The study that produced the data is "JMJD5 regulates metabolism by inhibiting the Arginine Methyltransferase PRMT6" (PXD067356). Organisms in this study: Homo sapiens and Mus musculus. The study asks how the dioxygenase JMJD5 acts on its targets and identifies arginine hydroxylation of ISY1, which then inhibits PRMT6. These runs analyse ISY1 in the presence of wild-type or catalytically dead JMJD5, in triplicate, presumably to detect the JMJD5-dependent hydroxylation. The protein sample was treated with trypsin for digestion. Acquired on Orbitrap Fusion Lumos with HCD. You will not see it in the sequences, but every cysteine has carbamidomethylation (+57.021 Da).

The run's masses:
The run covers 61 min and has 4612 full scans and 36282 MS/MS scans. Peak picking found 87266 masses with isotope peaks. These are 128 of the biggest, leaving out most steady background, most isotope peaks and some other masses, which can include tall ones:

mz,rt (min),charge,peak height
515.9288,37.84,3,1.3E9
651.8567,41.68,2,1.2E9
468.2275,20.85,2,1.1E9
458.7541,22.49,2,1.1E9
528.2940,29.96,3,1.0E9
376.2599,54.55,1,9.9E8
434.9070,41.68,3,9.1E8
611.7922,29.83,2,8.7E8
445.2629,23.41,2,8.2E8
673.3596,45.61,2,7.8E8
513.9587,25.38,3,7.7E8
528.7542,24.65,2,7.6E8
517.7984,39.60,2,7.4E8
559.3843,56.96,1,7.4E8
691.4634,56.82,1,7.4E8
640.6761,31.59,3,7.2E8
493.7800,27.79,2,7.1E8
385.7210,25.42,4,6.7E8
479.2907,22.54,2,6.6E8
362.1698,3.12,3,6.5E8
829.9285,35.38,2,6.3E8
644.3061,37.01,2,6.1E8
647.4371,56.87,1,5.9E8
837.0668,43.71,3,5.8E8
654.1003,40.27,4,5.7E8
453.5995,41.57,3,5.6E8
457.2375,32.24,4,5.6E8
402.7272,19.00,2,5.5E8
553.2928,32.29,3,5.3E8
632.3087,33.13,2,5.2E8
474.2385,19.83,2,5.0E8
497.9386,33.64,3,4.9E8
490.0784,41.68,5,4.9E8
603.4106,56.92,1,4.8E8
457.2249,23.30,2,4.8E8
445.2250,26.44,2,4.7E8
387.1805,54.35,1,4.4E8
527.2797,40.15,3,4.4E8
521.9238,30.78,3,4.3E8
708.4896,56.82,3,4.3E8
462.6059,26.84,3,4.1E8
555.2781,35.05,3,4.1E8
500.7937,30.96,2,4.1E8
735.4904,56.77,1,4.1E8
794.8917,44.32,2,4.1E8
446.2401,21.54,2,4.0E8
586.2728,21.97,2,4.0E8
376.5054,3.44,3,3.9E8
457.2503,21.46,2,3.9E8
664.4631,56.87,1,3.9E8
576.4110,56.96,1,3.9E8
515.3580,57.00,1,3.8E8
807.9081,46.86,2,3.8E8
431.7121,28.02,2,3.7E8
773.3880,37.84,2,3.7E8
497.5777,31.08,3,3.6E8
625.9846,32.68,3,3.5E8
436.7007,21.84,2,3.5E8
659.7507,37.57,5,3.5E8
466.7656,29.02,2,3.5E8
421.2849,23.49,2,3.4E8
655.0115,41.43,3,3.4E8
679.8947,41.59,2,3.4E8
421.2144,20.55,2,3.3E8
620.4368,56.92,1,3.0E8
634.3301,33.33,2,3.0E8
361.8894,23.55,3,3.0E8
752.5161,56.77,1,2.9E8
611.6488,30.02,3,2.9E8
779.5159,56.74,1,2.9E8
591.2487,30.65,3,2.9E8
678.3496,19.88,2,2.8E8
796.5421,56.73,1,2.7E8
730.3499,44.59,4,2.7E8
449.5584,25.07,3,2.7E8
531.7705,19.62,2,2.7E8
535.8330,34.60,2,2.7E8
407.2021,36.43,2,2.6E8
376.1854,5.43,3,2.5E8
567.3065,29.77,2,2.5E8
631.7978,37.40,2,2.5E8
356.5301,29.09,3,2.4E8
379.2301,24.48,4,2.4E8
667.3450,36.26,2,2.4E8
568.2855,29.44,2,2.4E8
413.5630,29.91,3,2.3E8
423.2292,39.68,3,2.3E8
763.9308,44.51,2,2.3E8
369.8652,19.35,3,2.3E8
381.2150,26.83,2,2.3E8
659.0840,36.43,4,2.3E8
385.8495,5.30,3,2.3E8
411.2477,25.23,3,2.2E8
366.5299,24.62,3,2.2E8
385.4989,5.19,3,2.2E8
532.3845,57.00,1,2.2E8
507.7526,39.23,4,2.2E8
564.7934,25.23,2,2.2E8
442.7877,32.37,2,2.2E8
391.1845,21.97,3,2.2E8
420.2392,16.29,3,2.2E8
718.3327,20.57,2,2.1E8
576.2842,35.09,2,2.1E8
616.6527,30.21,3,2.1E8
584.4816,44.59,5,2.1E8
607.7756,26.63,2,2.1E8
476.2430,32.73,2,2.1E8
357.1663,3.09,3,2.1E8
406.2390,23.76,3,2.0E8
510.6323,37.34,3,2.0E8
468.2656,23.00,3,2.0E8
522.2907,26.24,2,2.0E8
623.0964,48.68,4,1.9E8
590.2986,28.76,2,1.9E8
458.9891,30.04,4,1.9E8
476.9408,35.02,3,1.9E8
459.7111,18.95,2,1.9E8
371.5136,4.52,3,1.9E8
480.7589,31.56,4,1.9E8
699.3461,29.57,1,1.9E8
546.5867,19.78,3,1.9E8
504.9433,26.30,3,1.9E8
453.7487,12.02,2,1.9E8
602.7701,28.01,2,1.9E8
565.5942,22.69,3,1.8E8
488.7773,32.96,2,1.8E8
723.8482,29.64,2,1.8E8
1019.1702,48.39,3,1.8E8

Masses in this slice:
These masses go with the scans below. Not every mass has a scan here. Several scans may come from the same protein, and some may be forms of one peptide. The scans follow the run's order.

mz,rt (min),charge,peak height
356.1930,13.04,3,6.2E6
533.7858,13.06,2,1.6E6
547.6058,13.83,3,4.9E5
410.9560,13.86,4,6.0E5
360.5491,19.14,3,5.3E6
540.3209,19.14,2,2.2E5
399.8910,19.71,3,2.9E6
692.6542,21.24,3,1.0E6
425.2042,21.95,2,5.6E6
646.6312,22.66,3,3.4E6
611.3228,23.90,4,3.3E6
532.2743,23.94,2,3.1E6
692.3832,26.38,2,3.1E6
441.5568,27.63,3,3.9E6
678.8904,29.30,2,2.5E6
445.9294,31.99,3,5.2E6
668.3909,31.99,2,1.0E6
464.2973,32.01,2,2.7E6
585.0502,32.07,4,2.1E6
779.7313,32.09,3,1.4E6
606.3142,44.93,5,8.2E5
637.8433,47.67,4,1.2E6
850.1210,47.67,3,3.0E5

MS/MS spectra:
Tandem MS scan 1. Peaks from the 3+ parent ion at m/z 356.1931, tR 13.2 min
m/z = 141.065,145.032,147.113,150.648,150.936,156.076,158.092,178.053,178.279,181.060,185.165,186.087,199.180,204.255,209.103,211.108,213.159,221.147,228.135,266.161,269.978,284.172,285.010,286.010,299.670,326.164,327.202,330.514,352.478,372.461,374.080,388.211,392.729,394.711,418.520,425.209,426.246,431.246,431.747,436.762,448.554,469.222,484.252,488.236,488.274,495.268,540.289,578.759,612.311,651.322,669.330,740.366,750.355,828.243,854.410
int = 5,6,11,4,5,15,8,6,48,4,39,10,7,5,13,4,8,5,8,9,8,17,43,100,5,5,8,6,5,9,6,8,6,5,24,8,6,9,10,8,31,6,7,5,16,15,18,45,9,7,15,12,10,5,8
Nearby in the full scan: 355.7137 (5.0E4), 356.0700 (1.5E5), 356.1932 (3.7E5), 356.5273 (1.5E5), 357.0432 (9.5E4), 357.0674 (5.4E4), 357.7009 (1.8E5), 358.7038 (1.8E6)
Peptide call: VINAENAAHK 99%
Protein: Signal-induced proliferation-associated 1-like protein 1 (SIPA1L1, O43166) (or a close relative)
Peak identities:
a2: 185.165
y5: 540.289
y2: 284.172
y6: 669.330
y7: 740.366
y1: 147.113
y2-H2O: 266.161
y8: 854.410
b3: 327.202
b2: 213.159
y9^2: 484.252
y6-H2O: 651.322
y4: 426.246
y6-H2O^2: 326.164

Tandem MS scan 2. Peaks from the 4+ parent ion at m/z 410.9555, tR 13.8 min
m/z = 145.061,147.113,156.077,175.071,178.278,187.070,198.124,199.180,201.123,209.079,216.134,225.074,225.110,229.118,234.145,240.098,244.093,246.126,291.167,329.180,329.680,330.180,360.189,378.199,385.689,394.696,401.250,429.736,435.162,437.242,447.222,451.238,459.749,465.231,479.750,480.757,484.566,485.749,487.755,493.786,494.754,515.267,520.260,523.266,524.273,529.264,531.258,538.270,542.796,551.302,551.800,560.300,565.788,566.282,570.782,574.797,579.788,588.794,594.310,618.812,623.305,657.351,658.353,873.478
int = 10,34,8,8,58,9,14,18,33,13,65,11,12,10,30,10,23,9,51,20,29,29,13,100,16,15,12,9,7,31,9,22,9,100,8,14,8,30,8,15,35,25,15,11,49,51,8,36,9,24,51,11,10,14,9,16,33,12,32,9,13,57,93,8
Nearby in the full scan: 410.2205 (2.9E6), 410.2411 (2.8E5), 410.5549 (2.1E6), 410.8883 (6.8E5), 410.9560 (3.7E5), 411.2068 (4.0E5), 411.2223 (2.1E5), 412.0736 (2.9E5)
Peptide call: EQRMRSLSSTSSGSK 99%
Protein: Colorectal mutant cancer protein (MCC, P23508)
Peak identities:
y4: 378.199
y5: 465.231
y2-H2O: 216.134
y3: 291.167
b9-H2O^2: 529.264
b9^2: 538.270
b8^2: 494.754
y1: 147.113
b10-H2O^2: 579.788
int SL: 201.123
y2: 234.145
b8-H2O^2: 485.749
b7^2: 451.238
b6-H2O^2: 385.689
b6^2: 394.696
y6: 566.282
b11-H2O^2: 623.305
y4-H2O: 360.189
b10^2: 588.794
int SG: 145.061
b2-H2O: 240.098
y5-H2O: 447.222
int SS: 175.071

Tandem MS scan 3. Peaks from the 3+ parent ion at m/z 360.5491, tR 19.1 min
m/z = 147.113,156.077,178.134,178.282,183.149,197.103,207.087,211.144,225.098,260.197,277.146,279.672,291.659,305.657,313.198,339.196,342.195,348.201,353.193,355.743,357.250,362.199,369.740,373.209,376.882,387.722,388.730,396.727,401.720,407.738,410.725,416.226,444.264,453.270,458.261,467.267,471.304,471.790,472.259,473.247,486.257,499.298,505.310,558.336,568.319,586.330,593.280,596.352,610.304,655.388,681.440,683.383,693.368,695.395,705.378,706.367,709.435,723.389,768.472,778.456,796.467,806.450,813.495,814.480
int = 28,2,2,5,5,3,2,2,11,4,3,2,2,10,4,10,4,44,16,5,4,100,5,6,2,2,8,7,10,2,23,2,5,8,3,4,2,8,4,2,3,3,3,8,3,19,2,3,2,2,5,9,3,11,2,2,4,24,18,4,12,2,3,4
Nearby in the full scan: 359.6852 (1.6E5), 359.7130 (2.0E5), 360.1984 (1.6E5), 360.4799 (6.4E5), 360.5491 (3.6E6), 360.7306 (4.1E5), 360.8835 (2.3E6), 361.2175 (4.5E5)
Peptide call: HSTARGLPLK 99%
Protein: Signal-induced proliferation-associated 1-like protein 1 (SIPA1L1, O43166)
Peak identities:
b7^2: 362.199
y1: 147.113
b7: 723.389
b8^2: 410.725
b7-H2O^2: 353.193
b2: 225.098
a7: 695.395
b8-H2O^2: 401.720
b6^2: 305.657
y9^2: 471.790
int LP-CO: 183.149
b9^2: 467.267
y3: 357.250
y2: 260.197
a2: 197.103
b5^2: 277.146
b9-H2O^2: 458.261
b2-H2O: 207.087
b6-NH3: 593.280
b7-NH3: 706.367
b7-H2O: 705.378
b6: 610.304
int LP: 211.144
int STAR: 416.226

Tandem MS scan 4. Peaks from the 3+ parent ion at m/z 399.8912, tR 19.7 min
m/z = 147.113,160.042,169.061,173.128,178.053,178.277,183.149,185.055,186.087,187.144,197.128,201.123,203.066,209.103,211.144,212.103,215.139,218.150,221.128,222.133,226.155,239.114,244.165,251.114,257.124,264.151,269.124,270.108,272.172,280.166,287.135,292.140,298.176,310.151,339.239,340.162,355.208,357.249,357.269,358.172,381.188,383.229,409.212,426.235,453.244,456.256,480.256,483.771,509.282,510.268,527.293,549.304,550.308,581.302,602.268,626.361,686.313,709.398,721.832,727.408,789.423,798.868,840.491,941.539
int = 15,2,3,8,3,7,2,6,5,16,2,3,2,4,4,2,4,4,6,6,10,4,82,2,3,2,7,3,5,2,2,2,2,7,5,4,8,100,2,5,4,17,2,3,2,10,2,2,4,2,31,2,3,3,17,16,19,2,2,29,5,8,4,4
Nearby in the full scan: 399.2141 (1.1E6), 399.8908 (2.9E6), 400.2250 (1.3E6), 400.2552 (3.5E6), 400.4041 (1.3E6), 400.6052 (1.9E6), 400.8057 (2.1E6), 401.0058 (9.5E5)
Peptide call: AGQTITVATHAK 99%
Protein: Nuclear factor related to kappa-B-binding protein (NFRKB, Q6P4R8)
Peak identities:
y5: 527.293
y7: 727.408
y6: 626.361
y1: 147.113
y4: 456.256
y3: 355.208
int ATH: 310.151
int GQT-H2O: 269.124
b4: 358.172
y8: 840.491
int ATHA: 381.188
b4-H2O: 340.162
y9: 941.539
y2: 218.150
y5-H2O: 509.282
b3-H2O: 239.114
b3: 257.124
y2-NH3: 201.123
y5-NH3: 510.268
b5-H2O: 453.244
int GQT: 287.135
y7-H2O: 709.398
y5^2: 264.151
int ATH-H2O: 292.140

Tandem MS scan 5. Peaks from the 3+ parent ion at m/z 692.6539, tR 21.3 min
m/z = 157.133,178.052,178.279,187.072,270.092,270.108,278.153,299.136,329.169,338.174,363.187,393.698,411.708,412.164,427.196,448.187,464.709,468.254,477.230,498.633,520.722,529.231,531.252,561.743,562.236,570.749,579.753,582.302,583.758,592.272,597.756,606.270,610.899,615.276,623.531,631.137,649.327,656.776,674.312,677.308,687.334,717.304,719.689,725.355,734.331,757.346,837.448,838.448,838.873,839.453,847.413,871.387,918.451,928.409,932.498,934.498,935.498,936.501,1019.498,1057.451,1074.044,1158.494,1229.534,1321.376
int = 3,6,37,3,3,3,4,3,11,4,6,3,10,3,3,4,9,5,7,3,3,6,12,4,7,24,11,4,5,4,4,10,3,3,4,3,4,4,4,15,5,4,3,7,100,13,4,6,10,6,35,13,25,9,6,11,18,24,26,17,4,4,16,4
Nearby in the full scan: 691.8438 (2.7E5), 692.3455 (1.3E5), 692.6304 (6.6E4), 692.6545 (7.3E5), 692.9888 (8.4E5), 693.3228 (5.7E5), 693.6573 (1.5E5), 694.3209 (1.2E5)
Peptide call: TGRDTPENGETAIGAENSEK 99%
Protein: Formin-binding protein 4 (FNBP4, Q8N3X1)
Peak identities:
y7: 734.331
y8: 847.413
y10: 1019.498
y9: 918.451
b11-H2O^2: 570.749
b10: 1057.451
b12: 1229.534
y6: 677.308
b8: 871.387
b7: 757.346
b5: 531.252
b11^2: 579.753
y5: 606.270
b9^2: 464.709
b9: 928.409
y4: 477.230
b10^2: 529.231
y3: 363.187
b11: 1158.494
y7-NH3: 717.304
b10-NH3^2: 520.722
b12^2: 615.276
b8-H2O^2: 427.196
int GE: 187.072

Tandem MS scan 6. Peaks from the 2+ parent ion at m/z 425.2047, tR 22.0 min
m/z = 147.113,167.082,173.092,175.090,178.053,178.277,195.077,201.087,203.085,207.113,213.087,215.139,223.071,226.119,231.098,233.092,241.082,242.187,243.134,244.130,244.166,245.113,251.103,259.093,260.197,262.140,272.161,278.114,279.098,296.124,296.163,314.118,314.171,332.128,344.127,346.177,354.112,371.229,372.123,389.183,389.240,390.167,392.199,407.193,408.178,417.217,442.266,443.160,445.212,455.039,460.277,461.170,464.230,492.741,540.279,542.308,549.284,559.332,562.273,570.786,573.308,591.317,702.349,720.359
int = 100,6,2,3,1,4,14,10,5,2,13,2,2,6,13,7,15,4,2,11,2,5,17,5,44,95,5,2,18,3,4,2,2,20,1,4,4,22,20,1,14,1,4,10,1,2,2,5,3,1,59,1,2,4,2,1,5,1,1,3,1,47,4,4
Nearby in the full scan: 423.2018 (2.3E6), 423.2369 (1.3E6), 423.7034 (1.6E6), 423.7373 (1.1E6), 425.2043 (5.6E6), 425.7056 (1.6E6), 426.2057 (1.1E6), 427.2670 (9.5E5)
Peptide call: EEMAELK 99%
Protein: Colorectal mutant cancer protein (MCC, P23508) (or a close relative)
Peak identities:
y1: 147.113
y4: 460.277
y5: 591.317
y2: 260.197
y3-H2O: 371.229
b3-H2O: 372.123
int EMA: 332.128
b2-H2O: 241.082
y3: 389.240
a2: 231.098
int AE: 201.087
int MA: 203.085
b4-H2O: 443.160
b2: 259.093
y6-H2O: 702.349
y5^2: 296.163
y2-H2O: 242.187
y6: 720.359
int MA-CO: 175.090
int MAEL: 445.212
int AEL: 314.171
y4-H2O: 442.266
int EL-CO: 215.139
int AE-CO: 173.092
int EMA-H2O: 314.118
int EL: 243.134
b4: 461.170
y5-H2O: 573.308

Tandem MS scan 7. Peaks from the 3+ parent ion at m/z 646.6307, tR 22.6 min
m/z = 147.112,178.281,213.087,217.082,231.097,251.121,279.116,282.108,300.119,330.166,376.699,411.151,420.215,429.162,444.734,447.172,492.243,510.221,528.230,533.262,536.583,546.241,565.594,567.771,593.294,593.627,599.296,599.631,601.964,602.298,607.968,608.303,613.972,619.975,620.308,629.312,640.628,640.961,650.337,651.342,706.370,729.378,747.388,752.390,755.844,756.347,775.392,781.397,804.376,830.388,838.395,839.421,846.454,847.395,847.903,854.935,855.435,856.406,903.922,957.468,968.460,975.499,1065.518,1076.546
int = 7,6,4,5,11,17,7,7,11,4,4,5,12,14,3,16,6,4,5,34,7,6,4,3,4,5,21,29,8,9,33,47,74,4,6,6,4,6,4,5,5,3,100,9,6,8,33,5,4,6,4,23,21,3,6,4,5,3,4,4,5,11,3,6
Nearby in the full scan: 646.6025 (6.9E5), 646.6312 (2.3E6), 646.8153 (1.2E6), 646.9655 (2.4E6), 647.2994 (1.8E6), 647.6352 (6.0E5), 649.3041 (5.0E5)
Peptide call: MFVRATS[Phospho]PESTSRSSSK 99%
Protein: Formin-binding protein 4 (FNBP4, Q8N3X1)
Peak identities:
precursor-H3PO4^3: 613.972
y10^2: 533.262
b7-H3PO4: 775.392
y8: 839.421
a2: 251.121
y8^2: 420.215
y7: 752.390
b2: 279.116
y1: 147.112
precursor-NH3^3: 640.961
y15^2: 830.388
b16-H3PO4^2+i: 847.903
y16-H3PO4^2+i: 855.435
y15-H3PO4^2: 781.397
y9: 968.460
y6: 651.342
b6: 706.370
y16^2: 903.922
precursor-H2O^3: 640.628
y7^2: 376.699
y16-H3PO4^2: 854.935
y11-H3PO4^2: 567.771
b16-H3PO4^2: 847.395
y10: 1065.518

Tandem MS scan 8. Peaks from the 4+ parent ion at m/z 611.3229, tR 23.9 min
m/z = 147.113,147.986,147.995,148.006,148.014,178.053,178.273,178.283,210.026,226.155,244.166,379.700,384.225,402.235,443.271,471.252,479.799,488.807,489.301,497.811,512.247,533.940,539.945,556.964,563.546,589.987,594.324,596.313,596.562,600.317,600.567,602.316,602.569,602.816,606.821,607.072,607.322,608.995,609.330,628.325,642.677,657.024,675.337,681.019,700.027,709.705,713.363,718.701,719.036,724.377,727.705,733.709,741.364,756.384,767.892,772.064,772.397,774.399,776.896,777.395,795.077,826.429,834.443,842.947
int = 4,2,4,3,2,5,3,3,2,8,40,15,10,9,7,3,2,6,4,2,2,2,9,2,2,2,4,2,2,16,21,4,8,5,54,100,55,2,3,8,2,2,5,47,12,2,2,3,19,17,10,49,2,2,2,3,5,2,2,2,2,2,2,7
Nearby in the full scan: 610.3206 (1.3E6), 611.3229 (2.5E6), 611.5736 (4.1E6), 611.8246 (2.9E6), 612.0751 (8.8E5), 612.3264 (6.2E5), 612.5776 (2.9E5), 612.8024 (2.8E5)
Peptide call: RSQTERPLATDRASVVGTDGTPK 99%
Protein: Signal-induced proliferation-associated 1-like protein 1 (SIPA1L1, O43166)
Peak identities:
precursor-NH3^4: 607.072
precursor-NH3^4+i: 607.322
precursor-H2O^4: 606.821
b21^3: 733.709
b19^3: 681.019
y2: 244.166
b6^2: 379.700
b20^3: 700.027
y4-H2O: 384.225
y4: 402.235
b11^2: 628.325
y2-H2O: 226.155
y17^2: 842.947
y7: 675.337
y1: 147.113
y12^2: 594.324
b12^3: 471.252
b17^3+i: 609.330
b15-NH3^2: 826.429
y8: 774.399
b14-NH3^2+i: 777.395
b18^3: 642.677
b15^3: 556.964
b6-NH3: 741.364
b17^3: 608.995
b14-NH3^2: 776.896
y8-H2O: 756.384
b16^3: 589.987

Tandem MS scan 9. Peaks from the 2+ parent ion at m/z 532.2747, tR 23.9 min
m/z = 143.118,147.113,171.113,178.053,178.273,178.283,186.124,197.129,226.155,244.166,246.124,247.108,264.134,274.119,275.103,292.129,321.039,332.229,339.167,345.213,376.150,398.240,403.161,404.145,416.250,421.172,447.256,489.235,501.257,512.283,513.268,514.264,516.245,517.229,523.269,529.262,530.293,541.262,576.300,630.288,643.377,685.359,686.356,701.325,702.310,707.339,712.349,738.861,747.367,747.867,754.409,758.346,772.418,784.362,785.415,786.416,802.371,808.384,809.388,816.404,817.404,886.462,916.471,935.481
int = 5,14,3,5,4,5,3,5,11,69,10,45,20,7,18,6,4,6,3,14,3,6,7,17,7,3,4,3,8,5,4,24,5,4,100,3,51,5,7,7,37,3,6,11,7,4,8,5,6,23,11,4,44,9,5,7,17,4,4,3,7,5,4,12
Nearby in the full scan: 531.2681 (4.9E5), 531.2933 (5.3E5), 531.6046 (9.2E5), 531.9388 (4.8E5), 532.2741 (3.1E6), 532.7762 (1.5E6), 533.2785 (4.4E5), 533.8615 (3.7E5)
Peptide call: QYEINATPK 99%
Protein: Formin-binding protein 4 (FNBP4, Q8N3X1)
Peak identities:
precursor-H2O^2: 523.269
y2: 244.166
y5: 530.293
y7: 772.418
y6: 643.377
a2: 264.134
b2-NH3: 275.103
b3-NH3: 404.145
b7-H2O: 802.371
y3: 345.213
y1: 147.113
y8: 935.481
y7-H2O: 754.409
y2-H2O: 226.155
b6-H2O: 701.325
y4: 416.250
b5-H2O: 630.288
b2-H2O: 274.119
b6-NH3: 702.310
b3-H2O: 403.161
y4-H2O: 398.240
b2: 292.129
y5-H2O: 512.283
b4-H2O: 516.245
y5-NH3: 513.268
b4-NH3: 517.229
b3: 421.172

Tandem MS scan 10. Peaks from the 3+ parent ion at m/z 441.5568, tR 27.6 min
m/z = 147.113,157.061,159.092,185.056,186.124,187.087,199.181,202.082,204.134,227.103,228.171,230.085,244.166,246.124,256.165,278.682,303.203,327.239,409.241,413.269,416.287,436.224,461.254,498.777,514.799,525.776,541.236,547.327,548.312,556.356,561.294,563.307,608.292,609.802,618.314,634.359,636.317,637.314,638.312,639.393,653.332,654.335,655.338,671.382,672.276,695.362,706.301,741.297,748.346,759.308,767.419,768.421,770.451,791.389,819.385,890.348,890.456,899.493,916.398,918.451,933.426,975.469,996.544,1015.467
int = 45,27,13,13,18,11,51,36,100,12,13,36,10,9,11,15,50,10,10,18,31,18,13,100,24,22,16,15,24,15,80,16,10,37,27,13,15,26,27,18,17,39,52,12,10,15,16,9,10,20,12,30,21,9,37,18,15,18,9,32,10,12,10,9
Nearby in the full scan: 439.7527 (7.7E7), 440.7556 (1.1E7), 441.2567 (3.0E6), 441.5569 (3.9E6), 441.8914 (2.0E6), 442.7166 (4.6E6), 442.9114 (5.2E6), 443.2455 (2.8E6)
Peptide call: SNAERMSMLVGK 99%
Protein: Colorectal mutant cancer protein (MCC, P23508)
Peak identities:
y2: 204.134
y10^2: 561.294
y3: 303.203
y1: 147.113
y11-NH3^2: 609.802
b2: 202.082
y4: 416.287
y11^2: 618.314
y9^2: 525.776
b7-NH3: 759.308
b8-NH3: 890.348
y2-H2O: 186.124
b5-NH3: 541.236
y5: 547.327
y6: 634.359
y8^2: 461.254
b2-NH3: 185.056
b6-NH3: 672.276
Probable co-eluting peptide: VKVPEVDVRGPK/3 at m/z 441.60, with b2 228.171, y2 244.166, b3 327.239, y5 556.356, y6 671.382, y7 770.451, y8 899.493, y9 996.544

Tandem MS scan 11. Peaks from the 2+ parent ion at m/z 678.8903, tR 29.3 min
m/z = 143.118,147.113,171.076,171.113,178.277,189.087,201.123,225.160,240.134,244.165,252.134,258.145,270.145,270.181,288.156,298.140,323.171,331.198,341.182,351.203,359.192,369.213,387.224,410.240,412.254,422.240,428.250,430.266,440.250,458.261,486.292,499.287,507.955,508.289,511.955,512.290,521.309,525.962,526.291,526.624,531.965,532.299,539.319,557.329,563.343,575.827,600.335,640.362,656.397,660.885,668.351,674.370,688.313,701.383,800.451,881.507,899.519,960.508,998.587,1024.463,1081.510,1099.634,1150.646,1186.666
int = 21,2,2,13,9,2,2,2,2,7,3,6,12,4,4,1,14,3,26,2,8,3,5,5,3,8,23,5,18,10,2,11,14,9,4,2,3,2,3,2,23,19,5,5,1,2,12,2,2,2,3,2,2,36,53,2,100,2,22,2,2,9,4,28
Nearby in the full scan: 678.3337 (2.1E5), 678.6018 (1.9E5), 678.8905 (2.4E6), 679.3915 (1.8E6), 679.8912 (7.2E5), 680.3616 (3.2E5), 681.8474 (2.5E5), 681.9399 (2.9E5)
Peptide call: AVSTVVVTTAPSPK 99%
Protein: Nuclear factor related to kappa-B-binding protein (NFRKB, Q6P4R8)
Peak identities:
y9: 899.519
y8: 800.451
y7: 701.383
y12: 1186.666
b4-H2O: 341.182
y4: 428.250
y10: 998.587
a2: 143.118
b5-H2O: 440.250
b2: 171.113
int TAP: 270.145
y6: 600.335
y5: 499.287
b5: 458.261
y11: 1099.634
b4: 359.192
y2: 244.165
b3: 258.145
y4-H2O: 410.240
b6: 557.329
a5: 430.266
int VSTV: 387.224
b6-H2O: 539.319
int VST: 288.156
int TAP-H2O: 252.134
y3: 331.198
b3-H2O: 240.134
y9-H2O: 881.507
int ST-H2O: 171.076
int ST: 189.087
int TV: 201.123
b7: 656.397
y1: 147.113

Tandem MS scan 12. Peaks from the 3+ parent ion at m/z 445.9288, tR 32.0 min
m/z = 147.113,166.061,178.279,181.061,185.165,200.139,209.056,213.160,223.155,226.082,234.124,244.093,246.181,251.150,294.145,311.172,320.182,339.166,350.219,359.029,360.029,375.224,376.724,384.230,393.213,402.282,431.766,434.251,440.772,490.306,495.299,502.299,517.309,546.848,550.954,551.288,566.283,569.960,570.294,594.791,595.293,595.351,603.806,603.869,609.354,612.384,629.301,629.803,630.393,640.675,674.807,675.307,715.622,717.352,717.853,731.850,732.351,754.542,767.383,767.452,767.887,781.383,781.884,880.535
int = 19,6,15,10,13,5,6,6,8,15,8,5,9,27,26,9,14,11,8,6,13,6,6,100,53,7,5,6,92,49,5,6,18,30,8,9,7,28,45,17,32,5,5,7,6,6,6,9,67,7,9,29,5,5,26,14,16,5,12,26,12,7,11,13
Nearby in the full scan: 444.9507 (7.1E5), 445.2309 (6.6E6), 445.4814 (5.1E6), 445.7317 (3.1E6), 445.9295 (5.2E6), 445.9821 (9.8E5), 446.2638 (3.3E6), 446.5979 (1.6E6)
Peptide call: ENLVLHLDRVK 99%
Protein: Signal-induced proliferation-associated 1-like protein 1 (SIPA1L1, O43166)
Peak identities:
y6^2: 384.230
y7^2: 440.772
y5: 630.393
y8^2: 490.306
y9^2: 546.848
int LH: 251.150
y6: 767.452
y1: 147.113
y4: 517.309
b2-H2O: 226.082
y7: 880.535
int LV-CO: 185.165
b3-H2O: 339.166
y2: 246.181
int LH-CO: 223.155
int VLH: 350.219
y3: 402.282
y10^2: 603.869
y5-H2O: 612.384
int LV: 213.160
y6-H2O^2: 375.224
y10-NH3^2: 595.351
y7-H2O^2: 431.766
b2: 244.093

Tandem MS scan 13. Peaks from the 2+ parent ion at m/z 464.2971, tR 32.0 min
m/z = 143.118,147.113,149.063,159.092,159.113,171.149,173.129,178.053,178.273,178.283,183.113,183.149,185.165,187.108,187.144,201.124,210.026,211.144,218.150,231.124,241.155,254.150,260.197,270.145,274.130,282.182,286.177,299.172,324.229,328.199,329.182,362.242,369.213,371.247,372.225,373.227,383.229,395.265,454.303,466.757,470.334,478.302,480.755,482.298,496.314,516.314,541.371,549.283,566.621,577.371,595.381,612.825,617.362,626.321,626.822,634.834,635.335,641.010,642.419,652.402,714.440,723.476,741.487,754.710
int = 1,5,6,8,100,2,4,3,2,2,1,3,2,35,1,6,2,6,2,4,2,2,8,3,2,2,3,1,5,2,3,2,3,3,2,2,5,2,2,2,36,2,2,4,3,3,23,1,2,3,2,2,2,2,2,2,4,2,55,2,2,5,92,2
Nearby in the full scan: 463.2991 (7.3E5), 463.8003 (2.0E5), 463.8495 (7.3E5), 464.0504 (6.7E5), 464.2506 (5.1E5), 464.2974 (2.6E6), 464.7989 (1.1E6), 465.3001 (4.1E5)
Peptide call: SVVTAPIIK 99%
Protein: Nuclear factor related to kappa-B-binding protein (NFRKB, Q6P4R8)
Peak identities:
a2: 159.113
y7: 741.487
y6: 642.419
y4: 470.334
b2: 187.108
y5: 541.371
y2: 260.197
int PI: 211.144
int VT: 201.124
int PII: 324.229
y7-H2O: 723.476
int TAPI: 383.229
y1: 147.113
int VT-CO: 173.129
int PI-CO: 183.149
b3: 286.177
y7^2: 371.247
int TAP: 270.145
b4-H2O: 369.213
int API: 282.182
int APII: 395.265
y7-H2O^2: 362.242
int VT-H2O: 183.113

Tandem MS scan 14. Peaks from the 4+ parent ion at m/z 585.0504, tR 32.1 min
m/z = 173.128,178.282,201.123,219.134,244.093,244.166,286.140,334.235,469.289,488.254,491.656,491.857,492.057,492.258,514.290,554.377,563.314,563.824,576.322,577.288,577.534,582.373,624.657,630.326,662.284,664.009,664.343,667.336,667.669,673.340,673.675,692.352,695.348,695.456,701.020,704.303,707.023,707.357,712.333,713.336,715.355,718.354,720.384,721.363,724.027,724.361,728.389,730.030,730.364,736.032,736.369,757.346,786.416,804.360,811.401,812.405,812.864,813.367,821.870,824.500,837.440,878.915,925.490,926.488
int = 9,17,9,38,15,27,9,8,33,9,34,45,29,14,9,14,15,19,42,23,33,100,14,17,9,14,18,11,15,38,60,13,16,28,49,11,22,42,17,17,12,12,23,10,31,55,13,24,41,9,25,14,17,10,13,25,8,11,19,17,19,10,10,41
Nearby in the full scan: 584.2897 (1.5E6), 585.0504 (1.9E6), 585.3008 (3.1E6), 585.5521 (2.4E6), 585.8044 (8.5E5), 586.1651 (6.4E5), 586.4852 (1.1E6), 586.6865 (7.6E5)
Peptide call: QRIALLEEENSRPHTNETSL 99%
Protein: Colorectal mutant cancer protein (MCC, P23508)
Peak identities:
b5: 582.373
b17^3+i: 673.675
b18^3+i: 707.357
y2: 219.134
b17^3: 673.340
b4: 469.289
b6: 695.456
b12^2: 720.384
b18^3: 707.023
b14^2: 837.440
y14^2: 821.870
b7: 824.500
b16^3: 630.326
a5: 554.377
y13^2: 757.346
y14-H2O^2+i: 813.367
y2-H2O: 201.123
b19^3: 736.032
y14-H2O^2: 812.864

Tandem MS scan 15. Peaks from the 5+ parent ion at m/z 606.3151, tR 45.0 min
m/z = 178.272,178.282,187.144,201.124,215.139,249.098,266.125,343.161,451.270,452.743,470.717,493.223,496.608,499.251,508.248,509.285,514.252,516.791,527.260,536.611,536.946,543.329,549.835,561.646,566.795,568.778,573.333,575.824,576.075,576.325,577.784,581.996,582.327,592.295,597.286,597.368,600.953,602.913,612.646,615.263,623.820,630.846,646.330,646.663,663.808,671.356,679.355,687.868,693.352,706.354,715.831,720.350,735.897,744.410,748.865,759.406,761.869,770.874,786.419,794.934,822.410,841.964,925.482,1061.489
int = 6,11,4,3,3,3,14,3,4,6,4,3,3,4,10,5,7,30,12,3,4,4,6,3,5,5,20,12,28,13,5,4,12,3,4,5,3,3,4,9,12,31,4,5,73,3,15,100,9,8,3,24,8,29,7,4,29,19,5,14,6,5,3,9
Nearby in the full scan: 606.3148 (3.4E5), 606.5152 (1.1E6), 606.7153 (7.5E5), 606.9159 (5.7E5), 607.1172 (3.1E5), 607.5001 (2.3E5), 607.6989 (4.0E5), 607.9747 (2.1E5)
Peptide call: HQPDHPDLLTGDLTLNDIMTRVNAGRK 99%
Protein: Nuclear factor related to kappa-B-binding protein (NFRKB, Q6P4R8)
Peak identities:
y12^2: 687.868
b12^2: 663.808
y11^2: 630.846
y9^2: 516.791
b14-H2O^2: 761.869
y13^2: 744.410
b13^2: 720.350
y10^2: 573.333
b14^2: 770.874
y12-NH3^2: 679.355
b2: 266.125
y14^2: 794.934
b9^2: 527.260
b5: 615.263
y13-NH3^2: 735.897
b14^3: 514.252
b10-H2O^2: 568.778
b10^2: 577.784
y14-NH3^2: 786.419
b8^2: 470.717
int LT-CO: 187.144
y8^2: 451.270
b11-H2O^2: 597.286
int LND: 343.161
y13^3: 496.608
precursor-NH3^5: 602.913
b2-NH3: 249.098
int LT: 215.139

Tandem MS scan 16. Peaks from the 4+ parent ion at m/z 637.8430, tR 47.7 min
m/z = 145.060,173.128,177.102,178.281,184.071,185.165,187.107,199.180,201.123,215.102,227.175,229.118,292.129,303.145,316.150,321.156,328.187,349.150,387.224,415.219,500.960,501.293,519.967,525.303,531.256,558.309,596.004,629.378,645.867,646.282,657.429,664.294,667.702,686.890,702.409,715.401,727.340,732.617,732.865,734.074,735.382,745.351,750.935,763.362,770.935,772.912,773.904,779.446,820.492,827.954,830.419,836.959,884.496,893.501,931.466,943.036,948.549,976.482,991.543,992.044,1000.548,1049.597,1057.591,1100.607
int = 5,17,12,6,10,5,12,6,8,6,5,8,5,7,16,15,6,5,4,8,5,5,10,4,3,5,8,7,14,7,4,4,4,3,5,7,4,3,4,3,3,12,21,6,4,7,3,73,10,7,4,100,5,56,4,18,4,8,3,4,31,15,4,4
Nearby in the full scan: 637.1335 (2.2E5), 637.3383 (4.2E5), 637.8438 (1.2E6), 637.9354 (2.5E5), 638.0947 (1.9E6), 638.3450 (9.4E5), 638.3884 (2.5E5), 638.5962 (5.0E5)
Peptide call: GSGFSLDVIDGPISQRENLRLFK 90%
Protein: Signal-induced proliferation-associated 1-like protein 1 (SIPA1L1, O43166)
Peak identities:
y14^2: 836.959
y13^2: 779.446
y15^2: 893.501
y17^2: 1000.548
y12^2: 750.935
y16^2: 943.036
int SL-CO: 173.128
int SLD: 316.150
a4: 321.156
y10^2: 645.867
b8-H2O: 745.351
int DV-CO: 187.107
y13^3: 519.967
b3-H2O: 184.071
int SLDV: 415.219
int SL: 201.123
y15^3: 596.004
int LD: 229.118
y14-H2O^2: 827.954
b7-H2O: 646.282
int LDV: 328.187
b8: 763.362
int DV: 215.102
b2: 145.060
y14^3: 558.309
y11^2: 702.409
int SGF: 292.129
y12^3+i: 501.293
y12^3: 500.960
y15-H2O^2: 884.496
b4: 349.150
y17-NH3^2: 992.044
b7: 664.294
y19^2: 1100.607
y13-NH3^2: 770.935
y19^3: 734.074
b6-H2O: 531.256
y17-H2O^2: 991.543
Probable co-eluting peptide: LLTQYILNLGK/2 at m/z 638.39, with b2 227.175, y6 657.429, y7 820.492, y8 948.549, y9 1049.597

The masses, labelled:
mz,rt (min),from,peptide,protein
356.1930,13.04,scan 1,VINAENAAHK,SIPA1L1 (or a close relative)
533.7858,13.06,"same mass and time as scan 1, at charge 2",VINAENAAHK,SIPA1L1 (or a close relative)
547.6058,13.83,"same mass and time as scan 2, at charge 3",EQRMRSLSSTSSGSK,MCC
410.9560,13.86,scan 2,EQRMRSLSSTSSGSK,MCC
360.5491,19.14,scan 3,HSTARGLPLK,SIPA1L1
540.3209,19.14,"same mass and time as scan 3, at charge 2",HSTARGLPLK,SIPA1L1
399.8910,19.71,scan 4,AGQTITVATHAK,NFRKB
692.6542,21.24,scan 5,TGRDTPENGETAIGAENSEK,FNBP4
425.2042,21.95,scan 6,EEMAELK,MCC (or a close relative)
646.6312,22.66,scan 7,MFVRATS[Phospho]PESTSRSSSK,FNBP4
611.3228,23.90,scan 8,RSQTERPLATDRASVVGTDGTPK,SIPA1L1
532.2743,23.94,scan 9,QYEINATPK,FNBP4
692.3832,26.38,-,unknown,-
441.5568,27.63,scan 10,SNAERMSMLVGK,MCC
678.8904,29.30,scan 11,AVSTVVVTTAPSPK,NFRKB
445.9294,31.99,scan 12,ENLVLHLDRVK,SIPA1L1
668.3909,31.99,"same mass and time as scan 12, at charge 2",ENLVLHLDRVK,SIPA1L1
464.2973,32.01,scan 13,SVVTAPIIK,NFRKB
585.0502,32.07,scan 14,QRIALLEEENSRPHTNETSL,MCC
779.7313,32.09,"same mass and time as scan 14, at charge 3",QRIALLEEENSRPHTNETSL,MCC
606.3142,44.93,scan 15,HQPDHPDLLTGDLTLNDIMTRVNAGRK,NFRKB
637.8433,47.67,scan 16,GSGFSLDVIDGPISQRENLRLFK,SIPA1L1
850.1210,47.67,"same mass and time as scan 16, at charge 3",GSGFSLDVIDGPISQRENLRLFK,SIPA1L1

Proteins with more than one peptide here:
- Scans 1, 3, 8, 12 and 16: 5 peptides of Signal-induced proliferation-associated 1-like protein 1 (SIPA1L1, O43166). These scans cover residues 6-28, 254-276, 468-478, 562-571 and 788-797 of its 1804 residues. 1 of the peptides could also come from a close relative.
- Scans 2, 6, 10 and 14: 4 peptides of Colorectal mutant cancer protein (MCC, P23508). These scans cover residues 426-437, 627-633, 676-690 and 810-829 of its 829 residues. 1 of the peptides could also come from a close relative.
- Scans 4, 11, 13 and 15: 4 peptides of Nuclear factor related to kappa-B-binding protein (NFRKB, Q6P4R8). These scans cover residues 270-296, 1101-1112, 1199-1207 and 1280-1293 of its 1299 residues.
- Scans 5, 7 and 9: 3 peptides of Formin-binding protein 4 (FNBP4, Q8N3X1). These scans cover residues 458-494 and 591-599 of its 1017 residues.